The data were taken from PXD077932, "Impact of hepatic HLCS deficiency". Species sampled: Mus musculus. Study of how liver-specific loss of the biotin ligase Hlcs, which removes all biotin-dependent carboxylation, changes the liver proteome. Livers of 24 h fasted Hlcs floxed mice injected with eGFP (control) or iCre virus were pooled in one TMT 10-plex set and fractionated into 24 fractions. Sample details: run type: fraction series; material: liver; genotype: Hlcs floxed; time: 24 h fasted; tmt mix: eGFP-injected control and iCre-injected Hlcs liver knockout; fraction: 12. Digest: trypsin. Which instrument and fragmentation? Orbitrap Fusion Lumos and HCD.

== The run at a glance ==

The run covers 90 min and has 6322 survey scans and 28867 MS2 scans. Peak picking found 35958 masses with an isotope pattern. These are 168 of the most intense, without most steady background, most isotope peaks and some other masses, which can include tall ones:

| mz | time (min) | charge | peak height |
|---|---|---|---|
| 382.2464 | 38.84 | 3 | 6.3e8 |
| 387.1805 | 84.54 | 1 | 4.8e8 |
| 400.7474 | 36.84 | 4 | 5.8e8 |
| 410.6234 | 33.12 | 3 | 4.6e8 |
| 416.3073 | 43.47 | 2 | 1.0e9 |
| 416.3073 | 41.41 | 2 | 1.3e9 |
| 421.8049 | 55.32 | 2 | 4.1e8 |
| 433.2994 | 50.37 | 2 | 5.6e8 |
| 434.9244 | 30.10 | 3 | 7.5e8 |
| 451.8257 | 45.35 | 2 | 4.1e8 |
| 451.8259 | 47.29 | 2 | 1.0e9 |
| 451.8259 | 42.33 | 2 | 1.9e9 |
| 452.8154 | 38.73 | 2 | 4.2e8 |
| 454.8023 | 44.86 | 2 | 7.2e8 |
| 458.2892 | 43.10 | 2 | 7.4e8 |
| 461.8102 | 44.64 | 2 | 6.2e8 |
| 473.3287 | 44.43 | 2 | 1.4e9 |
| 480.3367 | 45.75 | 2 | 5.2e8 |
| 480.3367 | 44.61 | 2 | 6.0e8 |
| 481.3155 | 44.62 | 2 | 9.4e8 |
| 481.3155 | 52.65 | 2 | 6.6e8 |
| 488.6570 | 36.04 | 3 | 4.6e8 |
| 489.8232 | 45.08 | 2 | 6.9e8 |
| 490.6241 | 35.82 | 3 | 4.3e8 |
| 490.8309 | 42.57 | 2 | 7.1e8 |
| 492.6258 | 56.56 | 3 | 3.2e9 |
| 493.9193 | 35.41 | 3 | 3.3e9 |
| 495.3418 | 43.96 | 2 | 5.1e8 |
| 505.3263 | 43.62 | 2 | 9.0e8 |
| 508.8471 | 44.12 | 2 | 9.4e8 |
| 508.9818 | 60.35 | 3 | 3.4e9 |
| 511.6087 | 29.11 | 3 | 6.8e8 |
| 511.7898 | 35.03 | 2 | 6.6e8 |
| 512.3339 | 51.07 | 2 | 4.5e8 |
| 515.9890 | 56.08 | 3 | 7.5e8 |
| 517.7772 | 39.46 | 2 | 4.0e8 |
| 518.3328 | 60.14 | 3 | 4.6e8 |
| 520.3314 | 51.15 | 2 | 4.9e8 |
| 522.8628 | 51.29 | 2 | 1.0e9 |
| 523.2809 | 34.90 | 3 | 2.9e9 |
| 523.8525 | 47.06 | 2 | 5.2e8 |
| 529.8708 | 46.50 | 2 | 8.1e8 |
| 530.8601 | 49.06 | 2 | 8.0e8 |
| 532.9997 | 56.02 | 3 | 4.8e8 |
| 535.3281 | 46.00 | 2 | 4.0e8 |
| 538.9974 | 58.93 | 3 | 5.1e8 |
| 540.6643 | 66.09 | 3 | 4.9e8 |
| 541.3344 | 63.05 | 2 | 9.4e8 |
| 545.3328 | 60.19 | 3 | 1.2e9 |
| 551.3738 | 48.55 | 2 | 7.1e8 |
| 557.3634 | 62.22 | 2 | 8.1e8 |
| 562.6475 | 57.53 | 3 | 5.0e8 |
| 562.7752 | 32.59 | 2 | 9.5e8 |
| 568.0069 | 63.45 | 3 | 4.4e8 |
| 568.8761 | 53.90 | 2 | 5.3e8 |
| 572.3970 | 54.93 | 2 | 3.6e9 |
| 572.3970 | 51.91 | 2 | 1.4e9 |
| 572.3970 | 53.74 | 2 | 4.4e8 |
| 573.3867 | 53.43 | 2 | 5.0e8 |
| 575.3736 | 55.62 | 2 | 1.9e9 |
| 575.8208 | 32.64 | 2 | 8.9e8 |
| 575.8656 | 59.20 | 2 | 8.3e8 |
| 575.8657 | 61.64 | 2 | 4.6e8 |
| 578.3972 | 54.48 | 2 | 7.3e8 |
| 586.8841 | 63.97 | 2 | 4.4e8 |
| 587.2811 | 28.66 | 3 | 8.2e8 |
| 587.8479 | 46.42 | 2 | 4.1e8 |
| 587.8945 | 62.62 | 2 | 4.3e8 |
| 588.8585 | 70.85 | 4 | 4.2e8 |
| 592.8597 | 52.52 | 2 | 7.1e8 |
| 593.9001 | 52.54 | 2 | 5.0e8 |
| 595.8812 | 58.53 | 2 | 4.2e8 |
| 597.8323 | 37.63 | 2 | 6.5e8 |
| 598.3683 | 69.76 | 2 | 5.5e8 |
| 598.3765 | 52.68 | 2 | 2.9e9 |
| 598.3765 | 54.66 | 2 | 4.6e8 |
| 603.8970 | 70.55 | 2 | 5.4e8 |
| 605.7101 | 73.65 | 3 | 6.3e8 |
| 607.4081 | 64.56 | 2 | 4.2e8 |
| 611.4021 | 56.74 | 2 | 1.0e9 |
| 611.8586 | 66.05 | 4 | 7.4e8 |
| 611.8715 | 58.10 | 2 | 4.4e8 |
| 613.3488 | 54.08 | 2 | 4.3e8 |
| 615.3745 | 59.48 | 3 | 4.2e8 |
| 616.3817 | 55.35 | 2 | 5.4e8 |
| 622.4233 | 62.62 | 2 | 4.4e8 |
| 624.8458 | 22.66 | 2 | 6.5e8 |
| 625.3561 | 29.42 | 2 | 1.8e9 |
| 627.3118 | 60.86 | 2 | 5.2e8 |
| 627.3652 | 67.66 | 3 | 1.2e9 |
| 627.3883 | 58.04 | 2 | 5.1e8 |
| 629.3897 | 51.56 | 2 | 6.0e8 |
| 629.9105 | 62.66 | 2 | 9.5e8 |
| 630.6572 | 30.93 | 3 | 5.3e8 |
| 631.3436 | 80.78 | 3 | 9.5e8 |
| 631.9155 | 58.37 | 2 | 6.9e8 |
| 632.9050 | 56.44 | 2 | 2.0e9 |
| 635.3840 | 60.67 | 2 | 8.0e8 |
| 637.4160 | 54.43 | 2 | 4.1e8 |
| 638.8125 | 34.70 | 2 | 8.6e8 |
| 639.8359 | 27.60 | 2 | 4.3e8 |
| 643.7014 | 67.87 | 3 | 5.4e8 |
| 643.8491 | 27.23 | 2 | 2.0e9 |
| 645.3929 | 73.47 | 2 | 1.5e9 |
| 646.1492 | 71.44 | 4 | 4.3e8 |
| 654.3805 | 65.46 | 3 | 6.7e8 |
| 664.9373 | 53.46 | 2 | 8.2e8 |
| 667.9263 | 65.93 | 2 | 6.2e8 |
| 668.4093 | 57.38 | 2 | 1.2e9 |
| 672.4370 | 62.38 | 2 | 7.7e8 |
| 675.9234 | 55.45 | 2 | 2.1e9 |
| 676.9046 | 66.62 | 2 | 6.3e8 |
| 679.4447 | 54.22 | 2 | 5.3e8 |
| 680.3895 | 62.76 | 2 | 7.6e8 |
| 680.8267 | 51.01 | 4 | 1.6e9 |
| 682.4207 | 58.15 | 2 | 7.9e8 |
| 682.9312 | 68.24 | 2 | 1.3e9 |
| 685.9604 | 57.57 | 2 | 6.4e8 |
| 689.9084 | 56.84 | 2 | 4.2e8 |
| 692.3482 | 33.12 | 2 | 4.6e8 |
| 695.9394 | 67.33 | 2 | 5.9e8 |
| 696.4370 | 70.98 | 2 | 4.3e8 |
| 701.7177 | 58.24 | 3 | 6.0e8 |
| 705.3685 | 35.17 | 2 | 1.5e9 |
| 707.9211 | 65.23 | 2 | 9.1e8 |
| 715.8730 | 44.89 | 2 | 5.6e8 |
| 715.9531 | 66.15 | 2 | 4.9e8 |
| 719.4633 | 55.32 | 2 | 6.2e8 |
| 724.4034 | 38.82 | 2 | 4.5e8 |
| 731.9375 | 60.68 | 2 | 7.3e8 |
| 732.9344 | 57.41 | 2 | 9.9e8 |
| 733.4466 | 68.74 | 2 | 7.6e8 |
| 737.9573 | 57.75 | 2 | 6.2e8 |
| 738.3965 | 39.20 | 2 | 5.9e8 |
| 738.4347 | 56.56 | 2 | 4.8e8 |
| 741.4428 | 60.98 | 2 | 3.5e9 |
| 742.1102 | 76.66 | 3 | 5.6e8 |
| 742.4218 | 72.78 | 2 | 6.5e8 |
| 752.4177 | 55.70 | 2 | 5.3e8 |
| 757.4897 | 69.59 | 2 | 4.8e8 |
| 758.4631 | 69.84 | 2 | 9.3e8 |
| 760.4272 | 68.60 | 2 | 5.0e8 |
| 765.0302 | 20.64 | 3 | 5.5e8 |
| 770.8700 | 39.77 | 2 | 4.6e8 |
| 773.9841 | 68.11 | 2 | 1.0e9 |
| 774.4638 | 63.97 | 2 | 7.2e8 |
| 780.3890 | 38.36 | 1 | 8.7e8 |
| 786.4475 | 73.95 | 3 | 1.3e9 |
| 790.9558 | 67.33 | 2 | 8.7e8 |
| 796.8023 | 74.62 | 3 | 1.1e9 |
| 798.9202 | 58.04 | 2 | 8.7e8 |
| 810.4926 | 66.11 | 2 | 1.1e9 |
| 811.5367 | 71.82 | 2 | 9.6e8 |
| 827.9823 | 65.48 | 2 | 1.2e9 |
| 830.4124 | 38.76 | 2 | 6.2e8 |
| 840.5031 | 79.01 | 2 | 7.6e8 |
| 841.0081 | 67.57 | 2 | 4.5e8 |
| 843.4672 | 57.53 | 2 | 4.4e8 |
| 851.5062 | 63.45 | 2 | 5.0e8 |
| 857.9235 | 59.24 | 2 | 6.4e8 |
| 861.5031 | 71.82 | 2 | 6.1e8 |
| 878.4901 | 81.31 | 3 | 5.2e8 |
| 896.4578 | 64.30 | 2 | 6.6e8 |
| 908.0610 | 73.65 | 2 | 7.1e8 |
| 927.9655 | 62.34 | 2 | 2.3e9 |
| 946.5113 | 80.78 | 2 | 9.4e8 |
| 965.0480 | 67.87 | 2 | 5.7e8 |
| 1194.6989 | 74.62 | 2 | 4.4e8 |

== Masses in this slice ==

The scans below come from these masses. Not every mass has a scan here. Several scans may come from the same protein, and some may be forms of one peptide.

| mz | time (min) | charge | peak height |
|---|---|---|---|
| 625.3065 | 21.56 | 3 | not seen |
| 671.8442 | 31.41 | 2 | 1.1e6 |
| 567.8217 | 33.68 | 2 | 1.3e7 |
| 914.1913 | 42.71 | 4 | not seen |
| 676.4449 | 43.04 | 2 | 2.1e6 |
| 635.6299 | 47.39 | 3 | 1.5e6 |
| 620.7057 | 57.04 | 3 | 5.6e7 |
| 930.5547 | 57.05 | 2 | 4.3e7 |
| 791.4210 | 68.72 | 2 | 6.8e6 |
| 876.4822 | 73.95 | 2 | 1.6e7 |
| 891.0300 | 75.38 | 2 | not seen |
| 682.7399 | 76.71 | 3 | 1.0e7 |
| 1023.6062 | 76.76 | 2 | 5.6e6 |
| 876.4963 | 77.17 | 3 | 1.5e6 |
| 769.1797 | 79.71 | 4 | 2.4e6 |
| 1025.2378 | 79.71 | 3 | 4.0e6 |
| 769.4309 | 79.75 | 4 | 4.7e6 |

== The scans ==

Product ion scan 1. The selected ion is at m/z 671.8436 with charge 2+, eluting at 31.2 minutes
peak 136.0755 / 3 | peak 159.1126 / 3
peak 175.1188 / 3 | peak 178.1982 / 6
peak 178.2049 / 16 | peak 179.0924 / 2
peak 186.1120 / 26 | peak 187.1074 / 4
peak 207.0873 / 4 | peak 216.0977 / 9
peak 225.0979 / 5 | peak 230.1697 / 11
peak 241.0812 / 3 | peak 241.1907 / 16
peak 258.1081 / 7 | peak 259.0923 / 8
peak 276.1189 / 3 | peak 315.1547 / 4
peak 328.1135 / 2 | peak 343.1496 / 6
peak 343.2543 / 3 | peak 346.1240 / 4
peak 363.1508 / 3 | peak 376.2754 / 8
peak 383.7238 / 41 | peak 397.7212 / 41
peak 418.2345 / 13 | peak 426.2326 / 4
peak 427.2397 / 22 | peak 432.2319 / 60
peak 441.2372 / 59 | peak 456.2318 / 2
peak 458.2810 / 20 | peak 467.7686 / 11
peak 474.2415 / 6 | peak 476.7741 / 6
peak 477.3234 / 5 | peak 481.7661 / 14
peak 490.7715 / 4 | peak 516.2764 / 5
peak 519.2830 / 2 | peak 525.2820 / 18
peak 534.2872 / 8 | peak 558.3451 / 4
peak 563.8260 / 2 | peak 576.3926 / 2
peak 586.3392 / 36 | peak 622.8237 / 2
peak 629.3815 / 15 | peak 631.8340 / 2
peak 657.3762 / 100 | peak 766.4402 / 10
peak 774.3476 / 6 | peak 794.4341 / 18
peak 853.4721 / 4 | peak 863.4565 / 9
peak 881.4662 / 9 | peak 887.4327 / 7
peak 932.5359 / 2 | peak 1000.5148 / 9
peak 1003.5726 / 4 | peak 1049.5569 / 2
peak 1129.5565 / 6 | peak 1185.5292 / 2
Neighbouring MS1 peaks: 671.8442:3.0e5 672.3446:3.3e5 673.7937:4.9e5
Peak annotations: 276.1189 [y2], 363.1508 [y3], 343.2543 [b1], 458.2810 [b2], 586.3392 [b3], 657.3762 [b4], 794.4341 [b5], 397.7212 [b5(2+)], 881.4662 [b6], 441.2372 [b6(2+)], 490.7715 [b7(2+)], 534.2872 [b8(2+)], 258.1081 [y2-H2O], 259.0923 [y2-NH3], 346.1240 [y3-NH3], 863.4565 [b6-H2O], 432.2319 [b6-H2O(2+)], 481.7661 [b7-H2O(2+)], 1049.5569 [b8-H2O], 525.2820 [b8-H2O(2+)], 558.3451 [a3], 629.3815 [a4], 766.4402 [a5], 853.4721 [a6], 159.1126 [internal SV-CO], 187.1074 [internal SV], 207.0873 [internal HS-H2O], 216.0977 [internal SQ], 225.0979 [internal HS], 230.1697 [whole tag]
Top hit: [TMT6plex]-LDQAHSVSQE [99%]

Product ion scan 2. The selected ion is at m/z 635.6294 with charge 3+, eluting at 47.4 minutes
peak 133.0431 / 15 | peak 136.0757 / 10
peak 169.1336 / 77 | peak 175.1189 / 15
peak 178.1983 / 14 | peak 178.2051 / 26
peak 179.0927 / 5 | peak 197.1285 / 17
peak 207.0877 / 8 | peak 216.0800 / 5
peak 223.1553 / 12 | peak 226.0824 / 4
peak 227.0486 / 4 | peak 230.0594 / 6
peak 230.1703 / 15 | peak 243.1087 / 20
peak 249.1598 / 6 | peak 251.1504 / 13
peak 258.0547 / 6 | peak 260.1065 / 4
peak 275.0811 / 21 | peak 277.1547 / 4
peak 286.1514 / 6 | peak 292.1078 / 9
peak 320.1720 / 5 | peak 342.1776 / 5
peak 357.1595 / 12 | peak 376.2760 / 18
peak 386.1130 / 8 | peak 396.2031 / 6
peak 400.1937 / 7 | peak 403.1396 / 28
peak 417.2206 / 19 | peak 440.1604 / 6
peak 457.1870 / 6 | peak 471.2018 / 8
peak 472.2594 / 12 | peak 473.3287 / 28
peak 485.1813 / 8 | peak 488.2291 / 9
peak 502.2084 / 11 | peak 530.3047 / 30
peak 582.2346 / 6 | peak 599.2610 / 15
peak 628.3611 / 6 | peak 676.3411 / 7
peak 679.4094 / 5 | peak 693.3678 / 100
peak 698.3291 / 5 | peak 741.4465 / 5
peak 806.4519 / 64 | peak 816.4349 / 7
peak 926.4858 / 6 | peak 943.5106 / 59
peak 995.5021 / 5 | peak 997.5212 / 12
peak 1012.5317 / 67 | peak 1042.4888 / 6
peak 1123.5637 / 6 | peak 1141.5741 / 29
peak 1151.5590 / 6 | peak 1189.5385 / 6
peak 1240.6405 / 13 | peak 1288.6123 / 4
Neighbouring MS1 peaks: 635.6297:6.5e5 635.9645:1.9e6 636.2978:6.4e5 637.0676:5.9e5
Peak annotations: no assignments
Top hit: unidentified

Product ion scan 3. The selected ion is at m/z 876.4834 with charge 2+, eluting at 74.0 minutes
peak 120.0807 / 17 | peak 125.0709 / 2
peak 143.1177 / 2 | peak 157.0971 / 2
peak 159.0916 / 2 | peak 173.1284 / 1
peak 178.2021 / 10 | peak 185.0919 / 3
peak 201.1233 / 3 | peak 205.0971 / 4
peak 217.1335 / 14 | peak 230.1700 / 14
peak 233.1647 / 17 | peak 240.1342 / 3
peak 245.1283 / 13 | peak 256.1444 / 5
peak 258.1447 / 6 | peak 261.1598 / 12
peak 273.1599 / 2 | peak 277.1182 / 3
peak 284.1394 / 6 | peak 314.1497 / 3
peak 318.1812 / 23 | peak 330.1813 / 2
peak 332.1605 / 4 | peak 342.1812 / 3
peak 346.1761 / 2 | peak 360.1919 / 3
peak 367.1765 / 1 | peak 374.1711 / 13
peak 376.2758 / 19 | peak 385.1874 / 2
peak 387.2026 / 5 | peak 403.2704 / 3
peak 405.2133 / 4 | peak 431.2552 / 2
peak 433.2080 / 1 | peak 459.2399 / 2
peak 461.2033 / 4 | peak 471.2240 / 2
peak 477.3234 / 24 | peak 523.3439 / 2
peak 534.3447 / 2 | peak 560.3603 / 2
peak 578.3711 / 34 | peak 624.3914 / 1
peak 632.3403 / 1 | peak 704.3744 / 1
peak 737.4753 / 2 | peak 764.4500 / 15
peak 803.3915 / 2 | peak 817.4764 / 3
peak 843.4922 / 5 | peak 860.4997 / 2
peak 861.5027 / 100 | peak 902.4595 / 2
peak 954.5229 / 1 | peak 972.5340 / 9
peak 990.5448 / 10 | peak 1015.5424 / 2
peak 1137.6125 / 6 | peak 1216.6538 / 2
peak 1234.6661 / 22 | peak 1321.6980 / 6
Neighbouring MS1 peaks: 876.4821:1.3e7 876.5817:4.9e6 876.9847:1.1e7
Peak annotations: 376.2758 [y1], 477.3234 [y2], 578.3711 [y3], 764.4500 [y4], 861.5027 [y5], 990.5448 [y6], 1137.6125 [y7], 1234.6661 [y8], 1321.6980 [y9], 261.1598 [b2], 318.1812 [b3], 560.3603 [y3-H2O], 843.4922 [y5-H2O], 972.5340 [y6-H2O], 1216.6538 [y8-H2O], 233.1647 [a2], 157.0971 [internal SP-CO], 173.1284 [internal LS-CO], 185.0919 [internal SP], 201.1233 [internal LS], 205.0971 [internal FG], 217.1335 [internal PF-CO], 240.1342 [internal GLS-H2O], 245.1283 [internal PF], 256.1444 [internal PW-CO], 258.1447 [internal GLS], 277.1182 [internal FE], 284.1394 [internal PW], 314.1497 [internal SPF-H2O], 332.1605 [internal SPF], 367.1765 [internal PWT-H2O], 374.1711 [internal PFE], 385.1874 [internal PWT], 405.2133 [internal FGLS], 461.2033 [internal SPFE], 471.2240 [internal PFEP], 120.0807 [imm F], 159.0916 [imm W], 230.1700 [whole tag]
Top hit: LFGLSPFEPWTTK[TMT6plex] [99%]

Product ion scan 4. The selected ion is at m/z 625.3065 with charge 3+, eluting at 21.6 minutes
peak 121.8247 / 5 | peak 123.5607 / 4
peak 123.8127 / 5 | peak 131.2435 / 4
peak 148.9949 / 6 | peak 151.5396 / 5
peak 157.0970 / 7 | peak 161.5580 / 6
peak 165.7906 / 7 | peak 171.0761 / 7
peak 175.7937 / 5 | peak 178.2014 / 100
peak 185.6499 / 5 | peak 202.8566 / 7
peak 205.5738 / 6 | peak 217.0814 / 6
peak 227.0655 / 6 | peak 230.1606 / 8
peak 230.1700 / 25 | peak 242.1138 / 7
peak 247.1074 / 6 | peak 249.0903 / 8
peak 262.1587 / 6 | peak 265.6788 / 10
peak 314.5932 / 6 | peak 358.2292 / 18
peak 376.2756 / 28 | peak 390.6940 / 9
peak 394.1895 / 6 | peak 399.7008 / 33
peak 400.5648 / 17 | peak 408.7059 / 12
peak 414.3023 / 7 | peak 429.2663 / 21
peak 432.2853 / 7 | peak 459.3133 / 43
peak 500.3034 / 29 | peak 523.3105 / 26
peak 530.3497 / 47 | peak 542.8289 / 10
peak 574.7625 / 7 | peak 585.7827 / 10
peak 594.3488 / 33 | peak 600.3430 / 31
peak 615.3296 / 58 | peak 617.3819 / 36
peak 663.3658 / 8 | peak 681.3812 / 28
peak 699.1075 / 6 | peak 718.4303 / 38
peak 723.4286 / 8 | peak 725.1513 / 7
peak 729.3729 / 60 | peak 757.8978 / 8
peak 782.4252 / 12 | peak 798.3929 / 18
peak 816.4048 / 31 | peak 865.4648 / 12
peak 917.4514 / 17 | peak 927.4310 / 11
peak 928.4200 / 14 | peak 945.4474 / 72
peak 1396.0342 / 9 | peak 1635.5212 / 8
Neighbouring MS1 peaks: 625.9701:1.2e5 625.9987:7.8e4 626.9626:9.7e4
Peak annotations: 376.2756 [y1], 523.3105 [y2], 262.1587 [y2(2+)], 594.3488 [y3], 681.3812 [y4], 782.4252 [y5], 358.2292 [b1], 429.2663 [b2], 500.3034 [b3], 615.3296 [b4], 729.3729 [b5], 816.4048 [b6], 945.4474 [b7], 459.3133 [y2-CH4SO], 230.1606 [y2-CH4SO(2+)], 530.3497 [y3-CH4SO], 617.3819 [y4-CH4SO], 663.3658 [y4-H2O], 718.4303 [y5-CH4SO], 865.4648 [y6-CH4SO], 798.3929 [b6-H2O], 927.4310 [b7-H2O], 928.4200 [b7-NH3], 917.4514 [a7], 217.0814 [internal SE], 249.0903 [internal M[Oxidation]T], 230.1700 [whole tag]
Top hit: [TMT6plex]-QAADNSEM[Oxidation]TSAM[Oxidation]K[TMT6plex] [99%]

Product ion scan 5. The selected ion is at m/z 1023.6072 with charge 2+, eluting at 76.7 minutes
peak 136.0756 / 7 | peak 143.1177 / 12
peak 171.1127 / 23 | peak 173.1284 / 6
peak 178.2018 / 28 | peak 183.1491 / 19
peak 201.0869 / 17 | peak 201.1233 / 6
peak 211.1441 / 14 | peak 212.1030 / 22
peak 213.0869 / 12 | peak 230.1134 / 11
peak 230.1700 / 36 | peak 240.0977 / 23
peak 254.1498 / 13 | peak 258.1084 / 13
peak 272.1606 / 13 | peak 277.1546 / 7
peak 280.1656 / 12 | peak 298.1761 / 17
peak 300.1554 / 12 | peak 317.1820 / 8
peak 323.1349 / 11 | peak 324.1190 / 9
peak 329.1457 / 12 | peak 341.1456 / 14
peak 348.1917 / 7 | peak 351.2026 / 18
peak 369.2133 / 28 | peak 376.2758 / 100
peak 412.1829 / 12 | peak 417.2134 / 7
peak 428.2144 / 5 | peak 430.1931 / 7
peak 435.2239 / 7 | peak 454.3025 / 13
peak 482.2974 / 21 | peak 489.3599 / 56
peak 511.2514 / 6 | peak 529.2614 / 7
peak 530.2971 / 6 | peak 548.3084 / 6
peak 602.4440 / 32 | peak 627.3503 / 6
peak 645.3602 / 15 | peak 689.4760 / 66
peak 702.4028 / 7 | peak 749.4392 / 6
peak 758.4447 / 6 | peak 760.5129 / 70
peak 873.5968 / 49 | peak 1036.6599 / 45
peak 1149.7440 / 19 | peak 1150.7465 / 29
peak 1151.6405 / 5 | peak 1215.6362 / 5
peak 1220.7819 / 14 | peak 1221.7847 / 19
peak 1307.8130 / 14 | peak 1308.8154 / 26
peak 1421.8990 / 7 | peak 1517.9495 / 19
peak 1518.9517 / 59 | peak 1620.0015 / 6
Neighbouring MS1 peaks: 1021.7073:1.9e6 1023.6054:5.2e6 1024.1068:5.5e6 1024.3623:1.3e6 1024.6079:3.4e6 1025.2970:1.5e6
Peak annotations: 376.2758 [y1], 489.3599 [y2], 602.4440 [y3], 689.4760 [y4], 760.5129 [y5], 873.5968 [y6], 1036.6599 [y7], 1149.7440 [y8], 1220.7819 [y9], 1307.8130 [y10], 1517.9495 [y12], 171.1127 [b2], 300.1554 [b3], 428.2144 [b4], 529.2614 [b5], 511.2514 [b5-H2O], 143.1177 [a2], 272.1606 [a3], 173.1284 [internal LS-CO], 183.1491 [internal PL-CO], 201.0869 [internal AE], 201.1233 [internal LS], 211.1441 [internal PL], 212.1030 [internal QT-H2O], 230.1134 [internal QT], 240.0977 [internal EQ-H2O], 258.1084 [internal EQ], 277.1546 [internal LY], 280.1656 [internal PLS-H2O], 298.1761 [internal PLS], 329.1457 [internal AEQ], 348.1917 [internal ALY], 369.2133 [internal PLSA], 430.1931 [internal AEQT], 435.2239 [internal SALY], 482.2974 [internal PLSAL], 645.3602 [internal PLSALY], 136.0756 [imm Y], 230.1700 [whole tag], 1221.7847 [y9 13C]
Top hit: VAEQTPLSALYLASLIK[TMT6plex] [99%]

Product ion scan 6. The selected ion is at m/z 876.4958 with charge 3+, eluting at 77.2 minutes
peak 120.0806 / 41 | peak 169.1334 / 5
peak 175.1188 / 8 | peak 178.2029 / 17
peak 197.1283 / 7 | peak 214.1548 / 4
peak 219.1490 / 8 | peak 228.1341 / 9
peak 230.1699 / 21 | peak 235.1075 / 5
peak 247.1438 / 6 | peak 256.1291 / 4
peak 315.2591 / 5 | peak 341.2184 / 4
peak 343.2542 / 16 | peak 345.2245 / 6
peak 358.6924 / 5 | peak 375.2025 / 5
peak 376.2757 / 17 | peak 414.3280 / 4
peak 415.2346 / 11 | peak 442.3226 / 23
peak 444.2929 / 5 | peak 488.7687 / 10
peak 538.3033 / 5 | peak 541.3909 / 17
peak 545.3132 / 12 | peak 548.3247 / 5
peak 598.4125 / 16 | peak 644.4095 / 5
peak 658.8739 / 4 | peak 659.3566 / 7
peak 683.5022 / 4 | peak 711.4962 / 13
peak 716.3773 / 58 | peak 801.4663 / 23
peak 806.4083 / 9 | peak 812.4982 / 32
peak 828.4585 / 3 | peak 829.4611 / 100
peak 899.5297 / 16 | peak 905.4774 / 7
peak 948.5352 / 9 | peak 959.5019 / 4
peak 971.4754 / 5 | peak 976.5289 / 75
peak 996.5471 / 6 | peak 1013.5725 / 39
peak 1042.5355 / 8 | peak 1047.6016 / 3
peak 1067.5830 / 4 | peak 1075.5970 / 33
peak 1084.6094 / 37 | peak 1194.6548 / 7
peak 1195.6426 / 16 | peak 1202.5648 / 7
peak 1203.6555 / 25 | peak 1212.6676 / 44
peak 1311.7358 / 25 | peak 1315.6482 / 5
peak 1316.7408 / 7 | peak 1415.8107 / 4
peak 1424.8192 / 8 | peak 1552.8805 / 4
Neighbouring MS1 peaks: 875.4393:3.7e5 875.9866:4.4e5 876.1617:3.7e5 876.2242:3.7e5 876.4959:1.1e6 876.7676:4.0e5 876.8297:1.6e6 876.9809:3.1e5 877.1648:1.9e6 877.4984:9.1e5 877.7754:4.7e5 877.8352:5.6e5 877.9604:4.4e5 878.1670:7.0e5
Peak annotations: 175.1188 [y1], 345.2245 [y3], 444.2929 [y4], 644.4095 [y6], 812.4982 [y8], 899.5297 [y9], 1013.5725 [y10], 1084.6094 [y11], 1212.6676 [y12], 1311.7358 [y13], 1424.8192 [y14], 1552.8805 [y15], 545.3132 [b3], 659.3566 [b4], 716.3773 [b5], 829.4611 [b6], 976.5289 [b7], 1075.5970 [b8], 1203.6555 [b9], 1316.7408 [b10], 1415.8107 [b11], 996.5471 [y10-NH3], 1067.5830 [y11-NH3], 1194.6548 [y12-H2O], 1195.6426 [y12-NH3], 959.5019 [b7-NH3], 801.4663 [a6], 948.5352 [a7], 1047.6016 [a8], 219.1490 [internal FV-CO], 228.1341 [internal VQ], 247.1438 [internal FV], 256.1291 [internal SPA], 341.2184 [internal VQL], 375.2025 [internal FVQ], 120.0806 [imm F], 230.1699 [whole tag]
Top hit: [TMT6plex]-SIDNGIFVQLVQANSPASLVGLR [98%]

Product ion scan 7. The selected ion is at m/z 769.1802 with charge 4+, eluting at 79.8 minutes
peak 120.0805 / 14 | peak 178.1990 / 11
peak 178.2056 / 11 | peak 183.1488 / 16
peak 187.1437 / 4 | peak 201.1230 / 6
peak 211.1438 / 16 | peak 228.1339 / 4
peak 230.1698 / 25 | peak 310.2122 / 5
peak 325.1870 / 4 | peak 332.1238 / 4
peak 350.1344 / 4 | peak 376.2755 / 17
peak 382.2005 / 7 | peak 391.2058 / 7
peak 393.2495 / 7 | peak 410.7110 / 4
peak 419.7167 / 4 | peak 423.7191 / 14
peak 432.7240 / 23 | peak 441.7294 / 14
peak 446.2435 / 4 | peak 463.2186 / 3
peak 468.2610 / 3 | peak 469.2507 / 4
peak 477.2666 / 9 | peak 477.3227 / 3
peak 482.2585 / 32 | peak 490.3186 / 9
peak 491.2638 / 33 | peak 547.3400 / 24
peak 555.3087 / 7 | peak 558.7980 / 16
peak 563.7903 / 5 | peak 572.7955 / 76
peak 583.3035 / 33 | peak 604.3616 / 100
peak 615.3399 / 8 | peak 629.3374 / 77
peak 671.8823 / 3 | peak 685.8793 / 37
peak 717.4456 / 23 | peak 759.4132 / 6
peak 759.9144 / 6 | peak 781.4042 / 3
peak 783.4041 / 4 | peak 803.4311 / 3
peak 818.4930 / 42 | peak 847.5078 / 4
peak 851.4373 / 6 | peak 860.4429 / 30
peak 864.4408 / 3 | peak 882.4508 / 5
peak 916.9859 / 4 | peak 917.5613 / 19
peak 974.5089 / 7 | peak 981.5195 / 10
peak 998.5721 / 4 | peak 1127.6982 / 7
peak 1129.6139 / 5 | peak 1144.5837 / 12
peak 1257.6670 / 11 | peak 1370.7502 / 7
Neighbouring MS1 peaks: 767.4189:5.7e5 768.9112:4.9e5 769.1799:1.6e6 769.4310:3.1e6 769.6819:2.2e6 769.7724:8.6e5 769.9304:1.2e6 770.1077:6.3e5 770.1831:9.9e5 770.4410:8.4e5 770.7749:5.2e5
Peak annotations: 376.2755 [y1], 490.3186 [y2], 547.3400 [y3], 604.3616 [y4], 717.4456 [y5], 818.4930 [y6], 917.5613 [y7], 1127.6982 [y9], 446.2435 [b2], 583.3035 [b3], 781.4042 [b5], 391.2058 [b5(2+)], 882.4508 [b6], 441.7294 [b6(2+)], 981.5195 [b7], 491.2638 [b7(2+)], 1144.5837 [b8], 572.7955 [b8(2+)], 1257.6670 [b9], 629.3374 [b9(2+)], 1370.7502 [b10], 685.8793 [b10(2+)], 759.4132 [b11(2+)], 860.4429 [b13(2+)], 916.9859 [b14(2+)], 382.2005 [b5-H2O(2+)], 864.4408 [b6-H2O], 432.7240 [b6-H2O(2+)], 482.2585 [b7-H2O(2+)], 563.7903 [b8-H2O(2+)], 851.4373 [b13-H2O(2+)], 555.3087 [a3], 183.1488 [internal PL-CO], 201.1230 [internal TV], 211.1438 [internal PL], 228.1339 [internal LN], 310.2122 [internal PLV], 325.1870 [internal LNP], 332.1238 [internal FSD-H2O], 350.1344 [internal FSD], 463.2186 [internal LFSD], 120.0805 [imm F], 230.1698 [whole tag], 759.9144 [b11(2+) 13C]
Top hit: [TMT6plex]-ESHPTTVYLLFSDLNPLVTLGGNK[TMT6plex] [99%]

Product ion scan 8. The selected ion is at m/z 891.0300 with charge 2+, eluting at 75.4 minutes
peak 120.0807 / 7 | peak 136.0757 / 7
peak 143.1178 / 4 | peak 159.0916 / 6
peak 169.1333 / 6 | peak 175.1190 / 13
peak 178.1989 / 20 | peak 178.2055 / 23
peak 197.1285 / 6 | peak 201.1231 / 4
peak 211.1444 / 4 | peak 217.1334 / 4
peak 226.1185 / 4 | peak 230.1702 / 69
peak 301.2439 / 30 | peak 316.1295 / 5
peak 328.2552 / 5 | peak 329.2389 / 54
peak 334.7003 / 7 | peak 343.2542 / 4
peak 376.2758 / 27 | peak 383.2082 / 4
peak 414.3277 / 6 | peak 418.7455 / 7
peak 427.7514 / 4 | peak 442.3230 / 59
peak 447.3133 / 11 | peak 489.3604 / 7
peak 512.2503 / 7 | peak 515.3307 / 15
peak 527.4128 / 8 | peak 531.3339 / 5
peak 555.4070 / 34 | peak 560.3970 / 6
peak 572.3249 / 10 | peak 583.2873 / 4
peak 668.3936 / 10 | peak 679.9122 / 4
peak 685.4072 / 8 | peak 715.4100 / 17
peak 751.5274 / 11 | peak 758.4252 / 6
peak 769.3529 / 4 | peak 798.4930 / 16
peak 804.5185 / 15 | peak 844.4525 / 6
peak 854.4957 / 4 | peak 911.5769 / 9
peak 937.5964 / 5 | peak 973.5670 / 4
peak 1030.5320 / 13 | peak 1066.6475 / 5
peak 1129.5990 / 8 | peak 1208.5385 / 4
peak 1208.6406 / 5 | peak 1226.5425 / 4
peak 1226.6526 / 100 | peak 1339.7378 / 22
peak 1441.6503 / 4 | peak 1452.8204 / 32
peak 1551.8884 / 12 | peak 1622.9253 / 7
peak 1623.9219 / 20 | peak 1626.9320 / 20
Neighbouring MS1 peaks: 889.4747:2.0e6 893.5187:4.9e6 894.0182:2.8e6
Peak annotations: 175.1190 [y1], 515.3307 [y5], 715.4100 [y7], 844.4525 [y8], 1030.5320 [y9], 1129.5990 [y10], 1226.6526 [y11], 1339.7378 [y12], 1452.8204 [y13], 329.2389 [b1], 442.3230 [b2], 555.4070 [b3], 751.5274 [b5], 1066.6475 [b7], 1208.6406 [y11-H2O], 301.2439 [a1], 414.3277 [a2], 527.4128 [a3], 169.1333 [internal PV-CO], 197.1285 [internal PV], 211.1444 [internal LP], 316.1295 [internal WE], 383.2082 [internal PVW], 512.2503 [internal PVWE], 583.2873 [internal PVWEA], 159.0916 [imm W], 230.1702 [whole tag]
Top hit: [TMT6plex]-VLLPVWEAEGLGLR [99%]

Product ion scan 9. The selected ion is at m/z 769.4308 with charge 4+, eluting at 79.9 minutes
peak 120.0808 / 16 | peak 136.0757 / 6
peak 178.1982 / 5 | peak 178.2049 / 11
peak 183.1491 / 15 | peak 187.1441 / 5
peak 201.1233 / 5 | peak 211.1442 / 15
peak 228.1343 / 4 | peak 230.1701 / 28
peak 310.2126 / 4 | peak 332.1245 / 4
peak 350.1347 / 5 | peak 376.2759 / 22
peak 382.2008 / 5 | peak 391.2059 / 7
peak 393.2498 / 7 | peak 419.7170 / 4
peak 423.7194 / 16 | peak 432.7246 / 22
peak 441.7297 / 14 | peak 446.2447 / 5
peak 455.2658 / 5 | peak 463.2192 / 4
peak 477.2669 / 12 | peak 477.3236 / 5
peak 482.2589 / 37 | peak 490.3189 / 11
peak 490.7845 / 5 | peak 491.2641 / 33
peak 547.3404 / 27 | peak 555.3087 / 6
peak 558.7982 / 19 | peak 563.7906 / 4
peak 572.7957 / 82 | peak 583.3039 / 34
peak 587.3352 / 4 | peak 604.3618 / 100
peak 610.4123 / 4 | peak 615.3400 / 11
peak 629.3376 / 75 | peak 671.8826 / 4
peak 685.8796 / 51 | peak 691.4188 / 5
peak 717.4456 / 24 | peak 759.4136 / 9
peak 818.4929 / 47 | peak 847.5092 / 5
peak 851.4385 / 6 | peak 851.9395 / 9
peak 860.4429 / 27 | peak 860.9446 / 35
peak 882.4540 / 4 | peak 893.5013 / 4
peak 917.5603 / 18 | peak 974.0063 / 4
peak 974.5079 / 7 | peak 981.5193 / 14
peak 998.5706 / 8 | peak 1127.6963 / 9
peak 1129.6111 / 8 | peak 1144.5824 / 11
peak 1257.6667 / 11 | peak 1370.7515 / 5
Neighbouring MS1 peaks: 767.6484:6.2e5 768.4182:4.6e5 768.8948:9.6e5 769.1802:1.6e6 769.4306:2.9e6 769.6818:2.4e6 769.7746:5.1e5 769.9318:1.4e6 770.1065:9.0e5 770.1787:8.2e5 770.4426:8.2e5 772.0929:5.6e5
Peak annotations: 376.2759 [y1], 490.3189 [y2], 547.3404 [y3], 604.3618 [y4], 717.4456 [y5], 818.4929 [y6], 917.5603 [y7], 1127.6963 [y9], 446.2447 [b2], 583.3039 [b3], 391.2059 [b5(2+)], 882.4540 [b6], 441.7297 [b6(2+)], 981.5193 [b7], 491.2641 [b7(2+)], 1144.5824 [b8], 572.7957 [b8(2+)], 1257.6667 [b9], 629.3376 [b9(2+)], 1370.7515 [b10], 685.8796 [b10(2+)], 759.4136 [b11(2+)], 860.4429 [b13(2+)], 974.0063 [b15(2+)], 587.3352 [y4-NH3], 382.2008 [b5-H2O(2+)], 432.7246 [b6-H2O(2+)], 482.2589 [b7-H2O(2+)], 563.7906 [b8-H2O(2+)], 851.4385 [b13-H2O(2+)], 555.3087 [a3], 183.1491 [internal PL-CO], 201.1233 [internal TV], 211.1442 [internal PL], 228.1343 [internal LN], 310.2126 [internal PLV], 332.1245 [internal FSD-H2O], 350.1347 [internal FSD], 463.2192 [internal LFSD], 120.0808 [imm F], 136.0757 [imm Y], 230.1701 [whole tag], 851.9395 [b13-H2O(2+) 13C], 860.9446 [b13(2+) 13C], 974.5079 [b15(2+) 13C]
Top hit: [TMT6plex]-ESHPTTVYLLFSDLNPLVTLGGNK[TMT6plex] via the M+1 peak [99%]

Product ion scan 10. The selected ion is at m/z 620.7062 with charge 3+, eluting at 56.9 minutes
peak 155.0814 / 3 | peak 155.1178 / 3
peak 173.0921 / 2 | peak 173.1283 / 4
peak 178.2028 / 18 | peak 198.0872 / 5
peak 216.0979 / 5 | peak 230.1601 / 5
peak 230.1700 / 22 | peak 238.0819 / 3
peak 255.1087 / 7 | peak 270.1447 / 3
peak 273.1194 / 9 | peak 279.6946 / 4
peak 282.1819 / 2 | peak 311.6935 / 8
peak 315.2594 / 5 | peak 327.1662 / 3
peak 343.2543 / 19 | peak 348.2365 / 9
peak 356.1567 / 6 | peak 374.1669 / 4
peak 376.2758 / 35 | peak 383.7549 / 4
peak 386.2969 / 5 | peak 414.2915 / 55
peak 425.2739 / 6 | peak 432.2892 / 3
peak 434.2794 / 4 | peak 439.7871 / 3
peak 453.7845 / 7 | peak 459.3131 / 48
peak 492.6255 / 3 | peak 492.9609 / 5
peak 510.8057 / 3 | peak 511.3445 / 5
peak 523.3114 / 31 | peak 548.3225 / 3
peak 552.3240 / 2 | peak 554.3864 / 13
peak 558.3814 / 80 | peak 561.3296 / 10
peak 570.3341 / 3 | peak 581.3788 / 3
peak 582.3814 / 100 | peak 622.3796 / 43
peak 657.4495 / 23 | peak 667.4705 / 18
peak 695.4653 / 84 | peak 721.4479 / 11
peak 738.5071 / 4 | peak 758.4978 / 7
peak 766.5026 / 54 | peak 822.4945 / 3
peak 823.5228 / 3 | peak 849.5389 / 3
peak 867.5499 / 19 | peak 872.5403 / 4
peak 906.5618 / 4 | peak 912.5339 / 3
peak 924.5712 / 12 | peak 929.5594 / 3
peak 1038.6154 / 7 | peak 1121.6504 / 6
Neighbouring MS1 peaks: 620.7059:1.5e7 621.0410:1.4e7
Peak annotations: 376.2758 [y1], 523.3114 [y2], 622.3796 [y3], 311.6935 [y3(2+)], 721.4479 [y4], 822.4945 [y5], 343.2543 [b1], 414.2915 [b2], 511.3445 [b3], 582.3814 [b4], 695.4653 [b5], 766.5026 [b6], 867.5499 [b7], 924.5712 [b8], 1038.6154 [b9], 459.3131 [y2-CH4SO], 558.3814 [y3-CH4SO], 279.6946 [y3-CH4SO(2+)], 657.4495 [y4-CH4SO], 758.4978 [y5-CH4SO], 872.5403 [y6-CH4SO], 929.5594 [y7-CH4SO], 849.5389 [b7-H2O], 906.5618 [b8-H2O], 1121.6504 [b10-H2O], 315.2594 [a1], 386.2969 [a2], 554.3864 [a4], 667.4705 [a5], 738.5071 [a6], 155.0814 [internal AT-H2O], 173.0921 [internal AT], 198.0872 [internal NT-H2O], 216.0979 [internal NT], 255.1087 [internal TGN-H2O], 273.1194 [internal TGN], 282.1819 [internal PAL], 374.1669 [internal TGNT], 230.1700 [whole tag]
Top hit: [TMT6plex]-LAPALATGNTVVM[Oxidation]K[TMT6plex] [99%]

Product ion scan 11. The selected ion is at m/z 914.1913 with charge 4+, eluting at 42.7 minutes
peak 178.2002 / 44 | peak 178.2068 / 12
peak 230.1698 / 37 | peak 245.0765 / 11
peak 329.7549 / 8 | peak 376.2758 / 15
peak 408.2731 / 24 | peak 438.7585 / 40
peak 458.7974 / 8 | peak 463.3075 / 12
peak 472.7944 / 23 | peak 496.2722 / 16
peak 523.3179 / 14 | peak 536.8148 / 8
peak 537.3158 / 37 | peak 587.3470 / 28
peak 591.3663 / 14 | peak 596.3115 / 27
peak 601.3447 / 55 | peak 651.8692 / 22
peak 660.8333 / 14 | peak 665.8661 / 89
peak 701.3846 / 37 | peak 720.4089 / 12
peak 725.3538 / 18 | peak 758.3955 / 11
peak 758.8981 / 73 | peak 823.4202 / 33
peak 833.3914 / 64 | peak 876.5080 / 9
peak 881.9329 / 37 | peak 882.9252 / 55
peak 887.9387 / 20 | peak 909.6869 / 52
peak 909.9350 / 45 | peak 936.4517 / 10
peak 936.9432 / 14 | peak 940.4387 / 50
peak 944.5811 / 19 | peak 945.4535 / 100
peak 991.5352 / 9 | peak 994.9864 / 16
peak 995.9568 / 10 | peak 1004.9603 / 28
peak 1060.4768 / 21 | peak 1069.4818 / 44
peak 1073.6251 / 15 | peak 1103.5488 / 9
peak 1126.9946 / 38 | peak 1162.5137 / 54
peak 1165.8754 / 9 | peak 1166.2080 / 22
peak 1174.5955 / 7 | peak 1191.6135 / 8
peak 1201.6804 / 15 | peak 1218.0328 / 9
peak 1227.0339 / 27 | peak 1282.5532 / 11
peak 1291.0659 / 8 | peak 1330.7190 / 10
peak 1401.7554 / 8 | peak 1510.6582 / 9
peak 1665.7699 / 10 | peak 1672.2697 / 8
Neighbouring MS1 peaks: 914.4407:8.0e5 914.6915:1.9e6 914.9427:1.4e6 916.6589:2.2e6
Peak annotations: 376.2758 [y1], 463.3075 [y2], 591.3663 [y4], 720.4089 [y5], 876.5080 [y6], 438.7585 [y6(2+)], 991.5352 [y7], 496.2722 [y7(2+)], 1191.6135 [y9], 596.3115 [y9(2+)], 660.8333 [y10(2+)], 725.3538 [y11(2+)], 1665.7699 [y13], 833.3914 [y13(2+)], 882.9252 [y14(2+)], 940.4387 [y15(2+)], 1004.9603 [y16(2+)], 1069.4818 [y17(2+)], 1126.9946 [y18(2+)], 1162.5137 [y19(2+)], 1227.0339 [y20(2+)], 1291.0659 [y21(2+)], 408.2731 [b3(2+)], 944.5811 [b4], 472.7944 [b4(2+)], 1073.6251 [b5], 537.3158 [b5(2+)], 1201.6804 [b6], 601.3447 [b6(2+)], 1330.7190 [b7], 665.8661 [b7(2+)], 1401.7554 [b8], 701.3846 [b8(2+)], 758.8981 [b9(2+)], 823.4202 [b10(2+)], 887.9387 [b11(2+)], 945.4535 [b12(2+)], 994.9864 [b13(2+)], 1103.5488 [y8-NH3], 1174.5955 [y9-NH3], 995.9568 [y16-H2O(2+)], 1060.4768 [y17-H2O(2+)], 1218.0328 [y20-H2O(2+)], 1282.5532 [y21-NH3(2+)], 936.4517 [b12-H2O(2+)], 936.9432 [b12-NH3(2+)], 909.6869 [p-H2O(4+)], 909.9350 [p-NH3(4+)], 245.0765 [internal DE], 230.1698 [whole tag]
Top hit: [TMT6plex]-K[TMT6plex]VEEEQEADEEDVSEEEAEDREGASK[TMT6plex] [99%]

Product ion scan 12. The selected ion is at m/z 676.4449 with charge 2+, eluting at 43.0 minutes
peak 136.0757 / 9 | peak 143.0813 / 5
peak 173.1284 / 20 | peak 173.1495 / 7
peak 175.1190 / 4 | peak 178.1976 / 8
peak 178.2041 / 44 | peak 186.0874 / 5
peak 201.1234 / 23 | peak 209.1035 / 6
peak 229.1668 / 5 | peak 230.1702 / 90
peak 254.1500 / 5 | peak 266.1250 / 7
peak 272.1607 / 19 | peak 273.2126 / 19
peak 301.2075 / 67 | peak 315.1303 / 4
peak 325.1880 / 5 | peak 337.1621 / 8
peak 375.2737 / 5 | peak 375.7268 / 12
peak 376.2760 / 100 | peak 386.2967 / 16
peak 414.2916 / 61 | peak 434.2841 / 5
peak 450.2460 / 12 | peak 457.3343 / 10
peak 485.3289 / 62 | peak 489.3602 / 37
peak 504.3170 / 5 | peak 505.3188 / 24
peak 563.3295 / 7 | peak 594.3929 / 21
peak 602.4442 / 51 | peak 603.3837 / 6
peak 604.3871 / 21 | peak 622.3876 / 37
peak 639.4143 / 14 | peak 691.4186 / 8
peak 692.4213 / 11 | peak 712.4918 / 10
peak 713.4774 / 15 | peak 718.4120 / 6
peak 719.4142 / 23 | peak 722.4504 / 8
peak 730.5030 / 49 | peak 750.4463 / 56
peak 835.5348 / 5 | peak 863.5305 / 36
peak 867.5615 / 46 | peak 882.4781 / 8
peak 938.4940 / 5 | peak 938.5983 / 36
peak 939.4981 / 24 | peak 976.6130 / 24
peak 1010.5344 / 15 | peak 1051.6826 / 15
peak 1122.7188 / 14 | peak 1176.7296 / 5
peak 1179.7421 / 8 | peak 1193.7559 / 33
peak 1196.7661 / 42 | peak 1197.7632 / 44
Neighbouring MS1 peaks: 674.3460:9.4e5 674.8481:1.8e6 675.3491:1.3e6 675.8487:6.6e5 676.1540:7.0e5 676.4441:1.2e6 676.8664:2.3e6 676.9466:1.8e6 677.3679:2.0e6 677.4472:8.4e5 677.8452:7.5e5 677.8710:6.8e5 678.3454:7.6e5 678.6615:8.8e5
Peak annotations: 376.2760 [y1], 489.3602 [y2], 602.4442 [y3], 730.5030 [y4], 867.5615 [y5], 434.2841 [y5(2+)], 938.5983 [y6], 1051.6826 [y7], 301.2075 [b1], 414.2916 [b2], 485.3289 [b3], 622.3876 [b4], 750.4463 [b5], 375.7268 [b5(2+)], 863.5305 [b6], 976.6130 [b7], 712.4918 [y4-H2O], 713.4774 [y4-NH3], 273.2126 [a1], 386.2967 [a2], 457.3343 [a3], 594.3929 [a4], 722.4504 [a5], 835.5348 [a6], 209.1035 [internal AH], 266.1250 [internal HQ], 337.1621 [internal AHQ], 450.2460 [internal IAHQ], 230.1702 [whole tag]
Top hit: [TMT6plex]-AIAHQLIK[TMT6plex] [99%]

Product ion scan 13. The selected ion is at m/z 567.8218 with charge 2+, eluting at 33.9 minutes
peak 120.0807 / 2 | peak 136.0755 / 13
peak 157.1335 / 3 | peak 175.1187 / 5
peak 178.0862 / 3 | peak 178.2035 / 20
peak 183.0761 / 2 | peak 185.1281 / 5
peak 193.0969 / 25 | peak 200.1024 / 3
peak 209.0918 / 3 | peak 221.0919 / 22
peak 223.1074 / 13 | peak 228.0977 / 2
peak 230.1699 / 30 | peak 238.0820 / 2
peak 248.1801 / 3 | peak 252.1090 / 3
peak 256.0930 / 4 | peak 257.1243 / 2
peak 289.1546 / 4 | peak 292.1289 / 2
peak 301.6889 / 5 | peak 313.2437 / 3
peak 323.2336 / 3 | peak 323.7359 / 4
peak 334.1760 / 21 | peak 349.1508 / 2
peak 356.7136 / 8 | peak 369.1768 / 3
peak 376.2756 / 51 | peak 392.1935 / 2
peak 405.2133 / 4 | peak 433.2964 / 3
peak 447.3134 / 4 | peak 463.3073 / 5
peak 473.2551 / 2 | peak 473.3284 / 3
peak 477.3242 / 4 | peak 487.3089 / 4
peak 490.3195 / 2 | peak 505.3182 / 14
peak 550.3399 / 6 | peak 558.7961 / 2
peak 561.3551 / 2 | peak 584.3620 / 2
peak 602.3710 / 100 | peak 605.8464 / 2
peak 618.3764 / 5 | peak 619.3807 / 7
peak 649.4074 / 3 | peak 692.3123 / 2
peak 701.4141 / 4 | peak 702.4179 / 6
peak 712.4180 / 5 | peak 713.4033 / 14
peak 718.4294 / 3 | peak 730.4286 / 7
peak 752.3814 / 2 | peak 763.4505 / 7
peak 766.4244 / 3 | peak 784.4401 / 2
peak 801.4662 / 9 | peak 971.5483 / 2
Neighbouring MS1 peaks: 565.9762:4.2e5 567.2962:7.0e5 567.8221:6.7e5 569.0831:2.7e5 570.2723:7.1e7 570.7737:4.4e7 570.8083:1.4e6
Peak annotations: 376.2756 [y1], 505.3182 [y2], 602.3710 [y3], 730.4286 [y4], 801.4662 [y5], 221.0919 [b2], 334.1760 [b3], 405.2133 [b4], 487.3089 [y2-H2O], 584.3620 [y3-H2O], 712.4180 [y4-H2O], 713.4033 [y4-NH3], 356.7136 [y4-H2O(2+)], 784.4401 [y5-NH3], 193.0969 [a2], 157.1335 [internal LA-CO], 185.1281 [internal LA], 200.1024 [internal AQ], 136.0755 [imm Y], 230.1699 [whole tag]
Top hit: GYLAQPEK[TMT6plex] [99%]

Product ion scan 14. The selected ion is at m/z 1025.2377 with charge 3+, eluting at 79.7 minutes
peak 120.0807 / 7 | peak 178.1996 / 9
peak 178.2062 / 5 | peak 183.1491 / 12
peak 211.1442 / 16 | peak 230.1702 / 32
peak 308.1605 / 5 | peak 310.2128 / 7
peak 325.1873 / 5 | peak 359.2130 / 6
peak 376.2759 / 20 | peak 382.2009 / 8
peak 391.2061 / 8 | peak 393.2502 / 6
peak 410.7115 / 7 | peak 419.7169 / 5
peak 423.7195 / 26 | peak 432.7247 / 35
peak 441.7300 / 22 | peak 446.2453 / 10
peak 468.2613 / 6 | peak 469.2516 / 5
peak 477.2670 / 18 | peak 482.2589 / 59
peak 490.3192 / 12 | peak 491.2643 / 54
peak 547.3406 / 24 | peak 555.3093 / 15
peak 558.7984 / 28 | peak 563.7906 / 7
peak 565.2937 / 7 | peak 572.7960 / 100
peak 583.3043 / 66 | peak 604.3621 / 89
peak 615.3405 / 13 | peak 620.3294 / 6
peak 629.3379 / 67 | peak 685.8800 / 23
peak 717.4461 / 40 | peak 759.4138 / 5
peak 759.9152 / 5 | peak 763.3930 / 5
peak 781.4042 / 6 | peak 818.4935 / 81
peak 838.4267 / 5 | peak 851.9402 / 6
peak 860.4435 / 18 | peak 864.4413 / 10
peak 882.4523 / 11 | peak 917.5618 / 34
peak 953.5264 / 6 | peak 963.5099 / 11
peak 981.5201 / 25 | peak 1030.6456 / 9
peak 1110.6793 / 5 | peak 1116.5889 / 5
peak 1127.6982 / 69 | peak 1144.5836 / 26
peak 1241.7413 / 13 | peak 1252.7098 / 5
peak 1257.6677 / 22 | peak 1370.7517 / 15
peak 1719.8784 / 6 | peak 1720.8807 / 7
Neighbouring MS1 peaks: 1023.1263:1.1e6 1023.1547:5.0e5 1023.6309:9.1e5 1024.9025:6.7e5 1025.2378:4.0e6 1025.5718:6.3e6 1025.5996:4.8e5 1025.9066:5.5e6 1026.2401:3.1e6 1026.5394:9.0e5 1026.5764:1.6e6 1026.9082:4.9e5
The same neutral mass as scan 7, in a different charge state and at about the same time. Recurring here: scan 7's y1, y2, y3, y4, y5, y6, y7 and y9.
Peak annotations: 376.2759 [y1], 490.3192 [y2], 547.3406 [y3], 604.3621 [y4], 717.4461 [y5], 818.4935 [y6], 917.5618 [y7], 1030.6456 [y8], 1127.6982 [y9], 1241.7413 [y10], 359.2130 [b1], 446.2453 [b2], 583.3043 [b3], 781.4042 [b5], 391.2061 [b5(2+)], 882.4523 [b6], 441.7300 [b6(2+)], 981.5201 [b7], 491.2643 [b7(2+)], 1144.5836 [b8], 572.7960 [b8(2+)], 1257.6677 [b9], 629.3379 [b9(2+)], 1370.7517 [b10], 685.8800 [b10(2+)], 759.4138 [b11(2+)], 1719.8784 [b13], 860.4435 [b13(2+)], 1110.6793 [y9-NH3], 565.2937 [b3-H2O], 763.3930 [b5-H2O], 382.2009 [b5-H2O(2+)], 864.4413 [b6-H2O], 432.7247 [b6-H2O(2+)], 963.5099 [b7-H2O], 482.2589 [b7-H2O(2+)], 563.7906 [b8-H2O(2+)], 620.3294 [b9-H2O(2+)], 555.3093 [a3], 953.5264 [a7], 1116.5889 [a8], 183.1491 [internal PL-CO], 211.1442 [internal PL], 310.2128 [internal PLV], 325.1873 [internal LNP], 120.0807 [imm F], 230.1702 [whole tag], 759.9152 [b11(2+) 13C], 1720.8807 [b13 13C]
Top hit: [TMT6plex]-ESHPTTVYLLFSDLNPLVTLGGNK[TMT6plex] [99%]

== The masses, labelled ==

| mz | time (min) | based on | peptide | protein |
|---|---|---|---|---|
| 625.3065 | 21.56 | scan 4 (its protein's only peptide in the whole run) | [TMT6plex]-QAADNSEM[Oxidation]TSAM[Oxidation]K[TMT6plex] | Atrx (rests on one peptide) |
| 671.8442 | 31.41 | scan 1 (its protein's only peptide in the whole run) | [TMT6plex]-LDQAHSVSQE | Adgrg3 (rests on one peptide) |
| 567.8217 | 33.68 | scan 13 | GYLAQPEK[TMT6plex] | Nudt12 |
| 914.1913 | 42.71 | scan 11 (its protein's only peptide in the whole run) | [TMT6plex]-K[TMT6plex]VEEEQEADEEDVSEEEAEDREGASK[TMT6plex] | Tmx1 (rests on one peptide) |
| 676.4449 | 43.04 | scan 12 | [TMT6plex]-AIAHQLIK[TMT6plex] | Nudt12 |
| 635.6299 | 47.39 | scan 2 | unknown | - |
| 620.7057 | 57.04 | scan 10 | [TMT6plex]-LAPALATGNTVVM[Oxidation]K[TMT6plex] | Aldh1b1 |
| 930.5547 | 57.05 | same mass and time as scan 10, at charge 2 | [TMT6plex]-LAPALATGNTVVM[Oxidation]K[TMT6plex] | Aldh1b1 |
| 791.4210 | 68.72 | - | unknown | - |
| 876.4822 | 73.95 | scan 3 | LFGLSPFEPWTTK[TMT6plex] | Ndufa9 |
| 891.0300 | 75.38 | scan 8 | [TMT6plex]-VLLPVWEAEGLGLR | Hectd3 |
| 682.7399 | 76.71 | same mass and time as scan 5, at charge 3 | VAEQTPLSALYLASLIK[TMT6plex] | Aldh1b1 |
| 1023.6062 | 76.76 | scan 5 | VAEQTPLSALYLASLIK[TMT6plex] | Aldh1b1 |
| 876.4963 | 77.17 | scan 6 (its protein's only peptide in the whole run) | [TMT6plex]-SIDNGIFVQLVQANSPASLVGLR | Sdcbp (rests on one peptide) |
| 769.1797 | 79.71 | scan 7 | [TMT6plex]-ESHPTTVYLLFSDLNPLVTLGGNK[TMT6plex] | Nudt12 |
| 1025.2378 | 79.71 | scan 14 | [TMT6plex]-ESHPTTVYLLFSDLNPLVTLGGNK[TMT6plex] | Nudt12 |
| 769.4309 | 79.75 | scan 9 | [TMT6plex]-ESHPTTVYLLFSDLNPLVTLGGNK[TMT6plex] via the M+1 peak | Nudt12 |

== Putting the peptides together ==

- Scans 5 and 10: 2 peptides of Aldehyde dehydrogenase X, mitochondrial (Aldh1b1, Q9CZS1). These scans cover residues 198-228 of its 519 residues.
- Scans 7, 9, 12, 13 and 14: 3 peptides of NAD-capped RNA hydrolase NUDT12 (Nudt12, Q9DCN1). These scans cover residues 143-166, 186-193 and 446-453 of its 462 residues.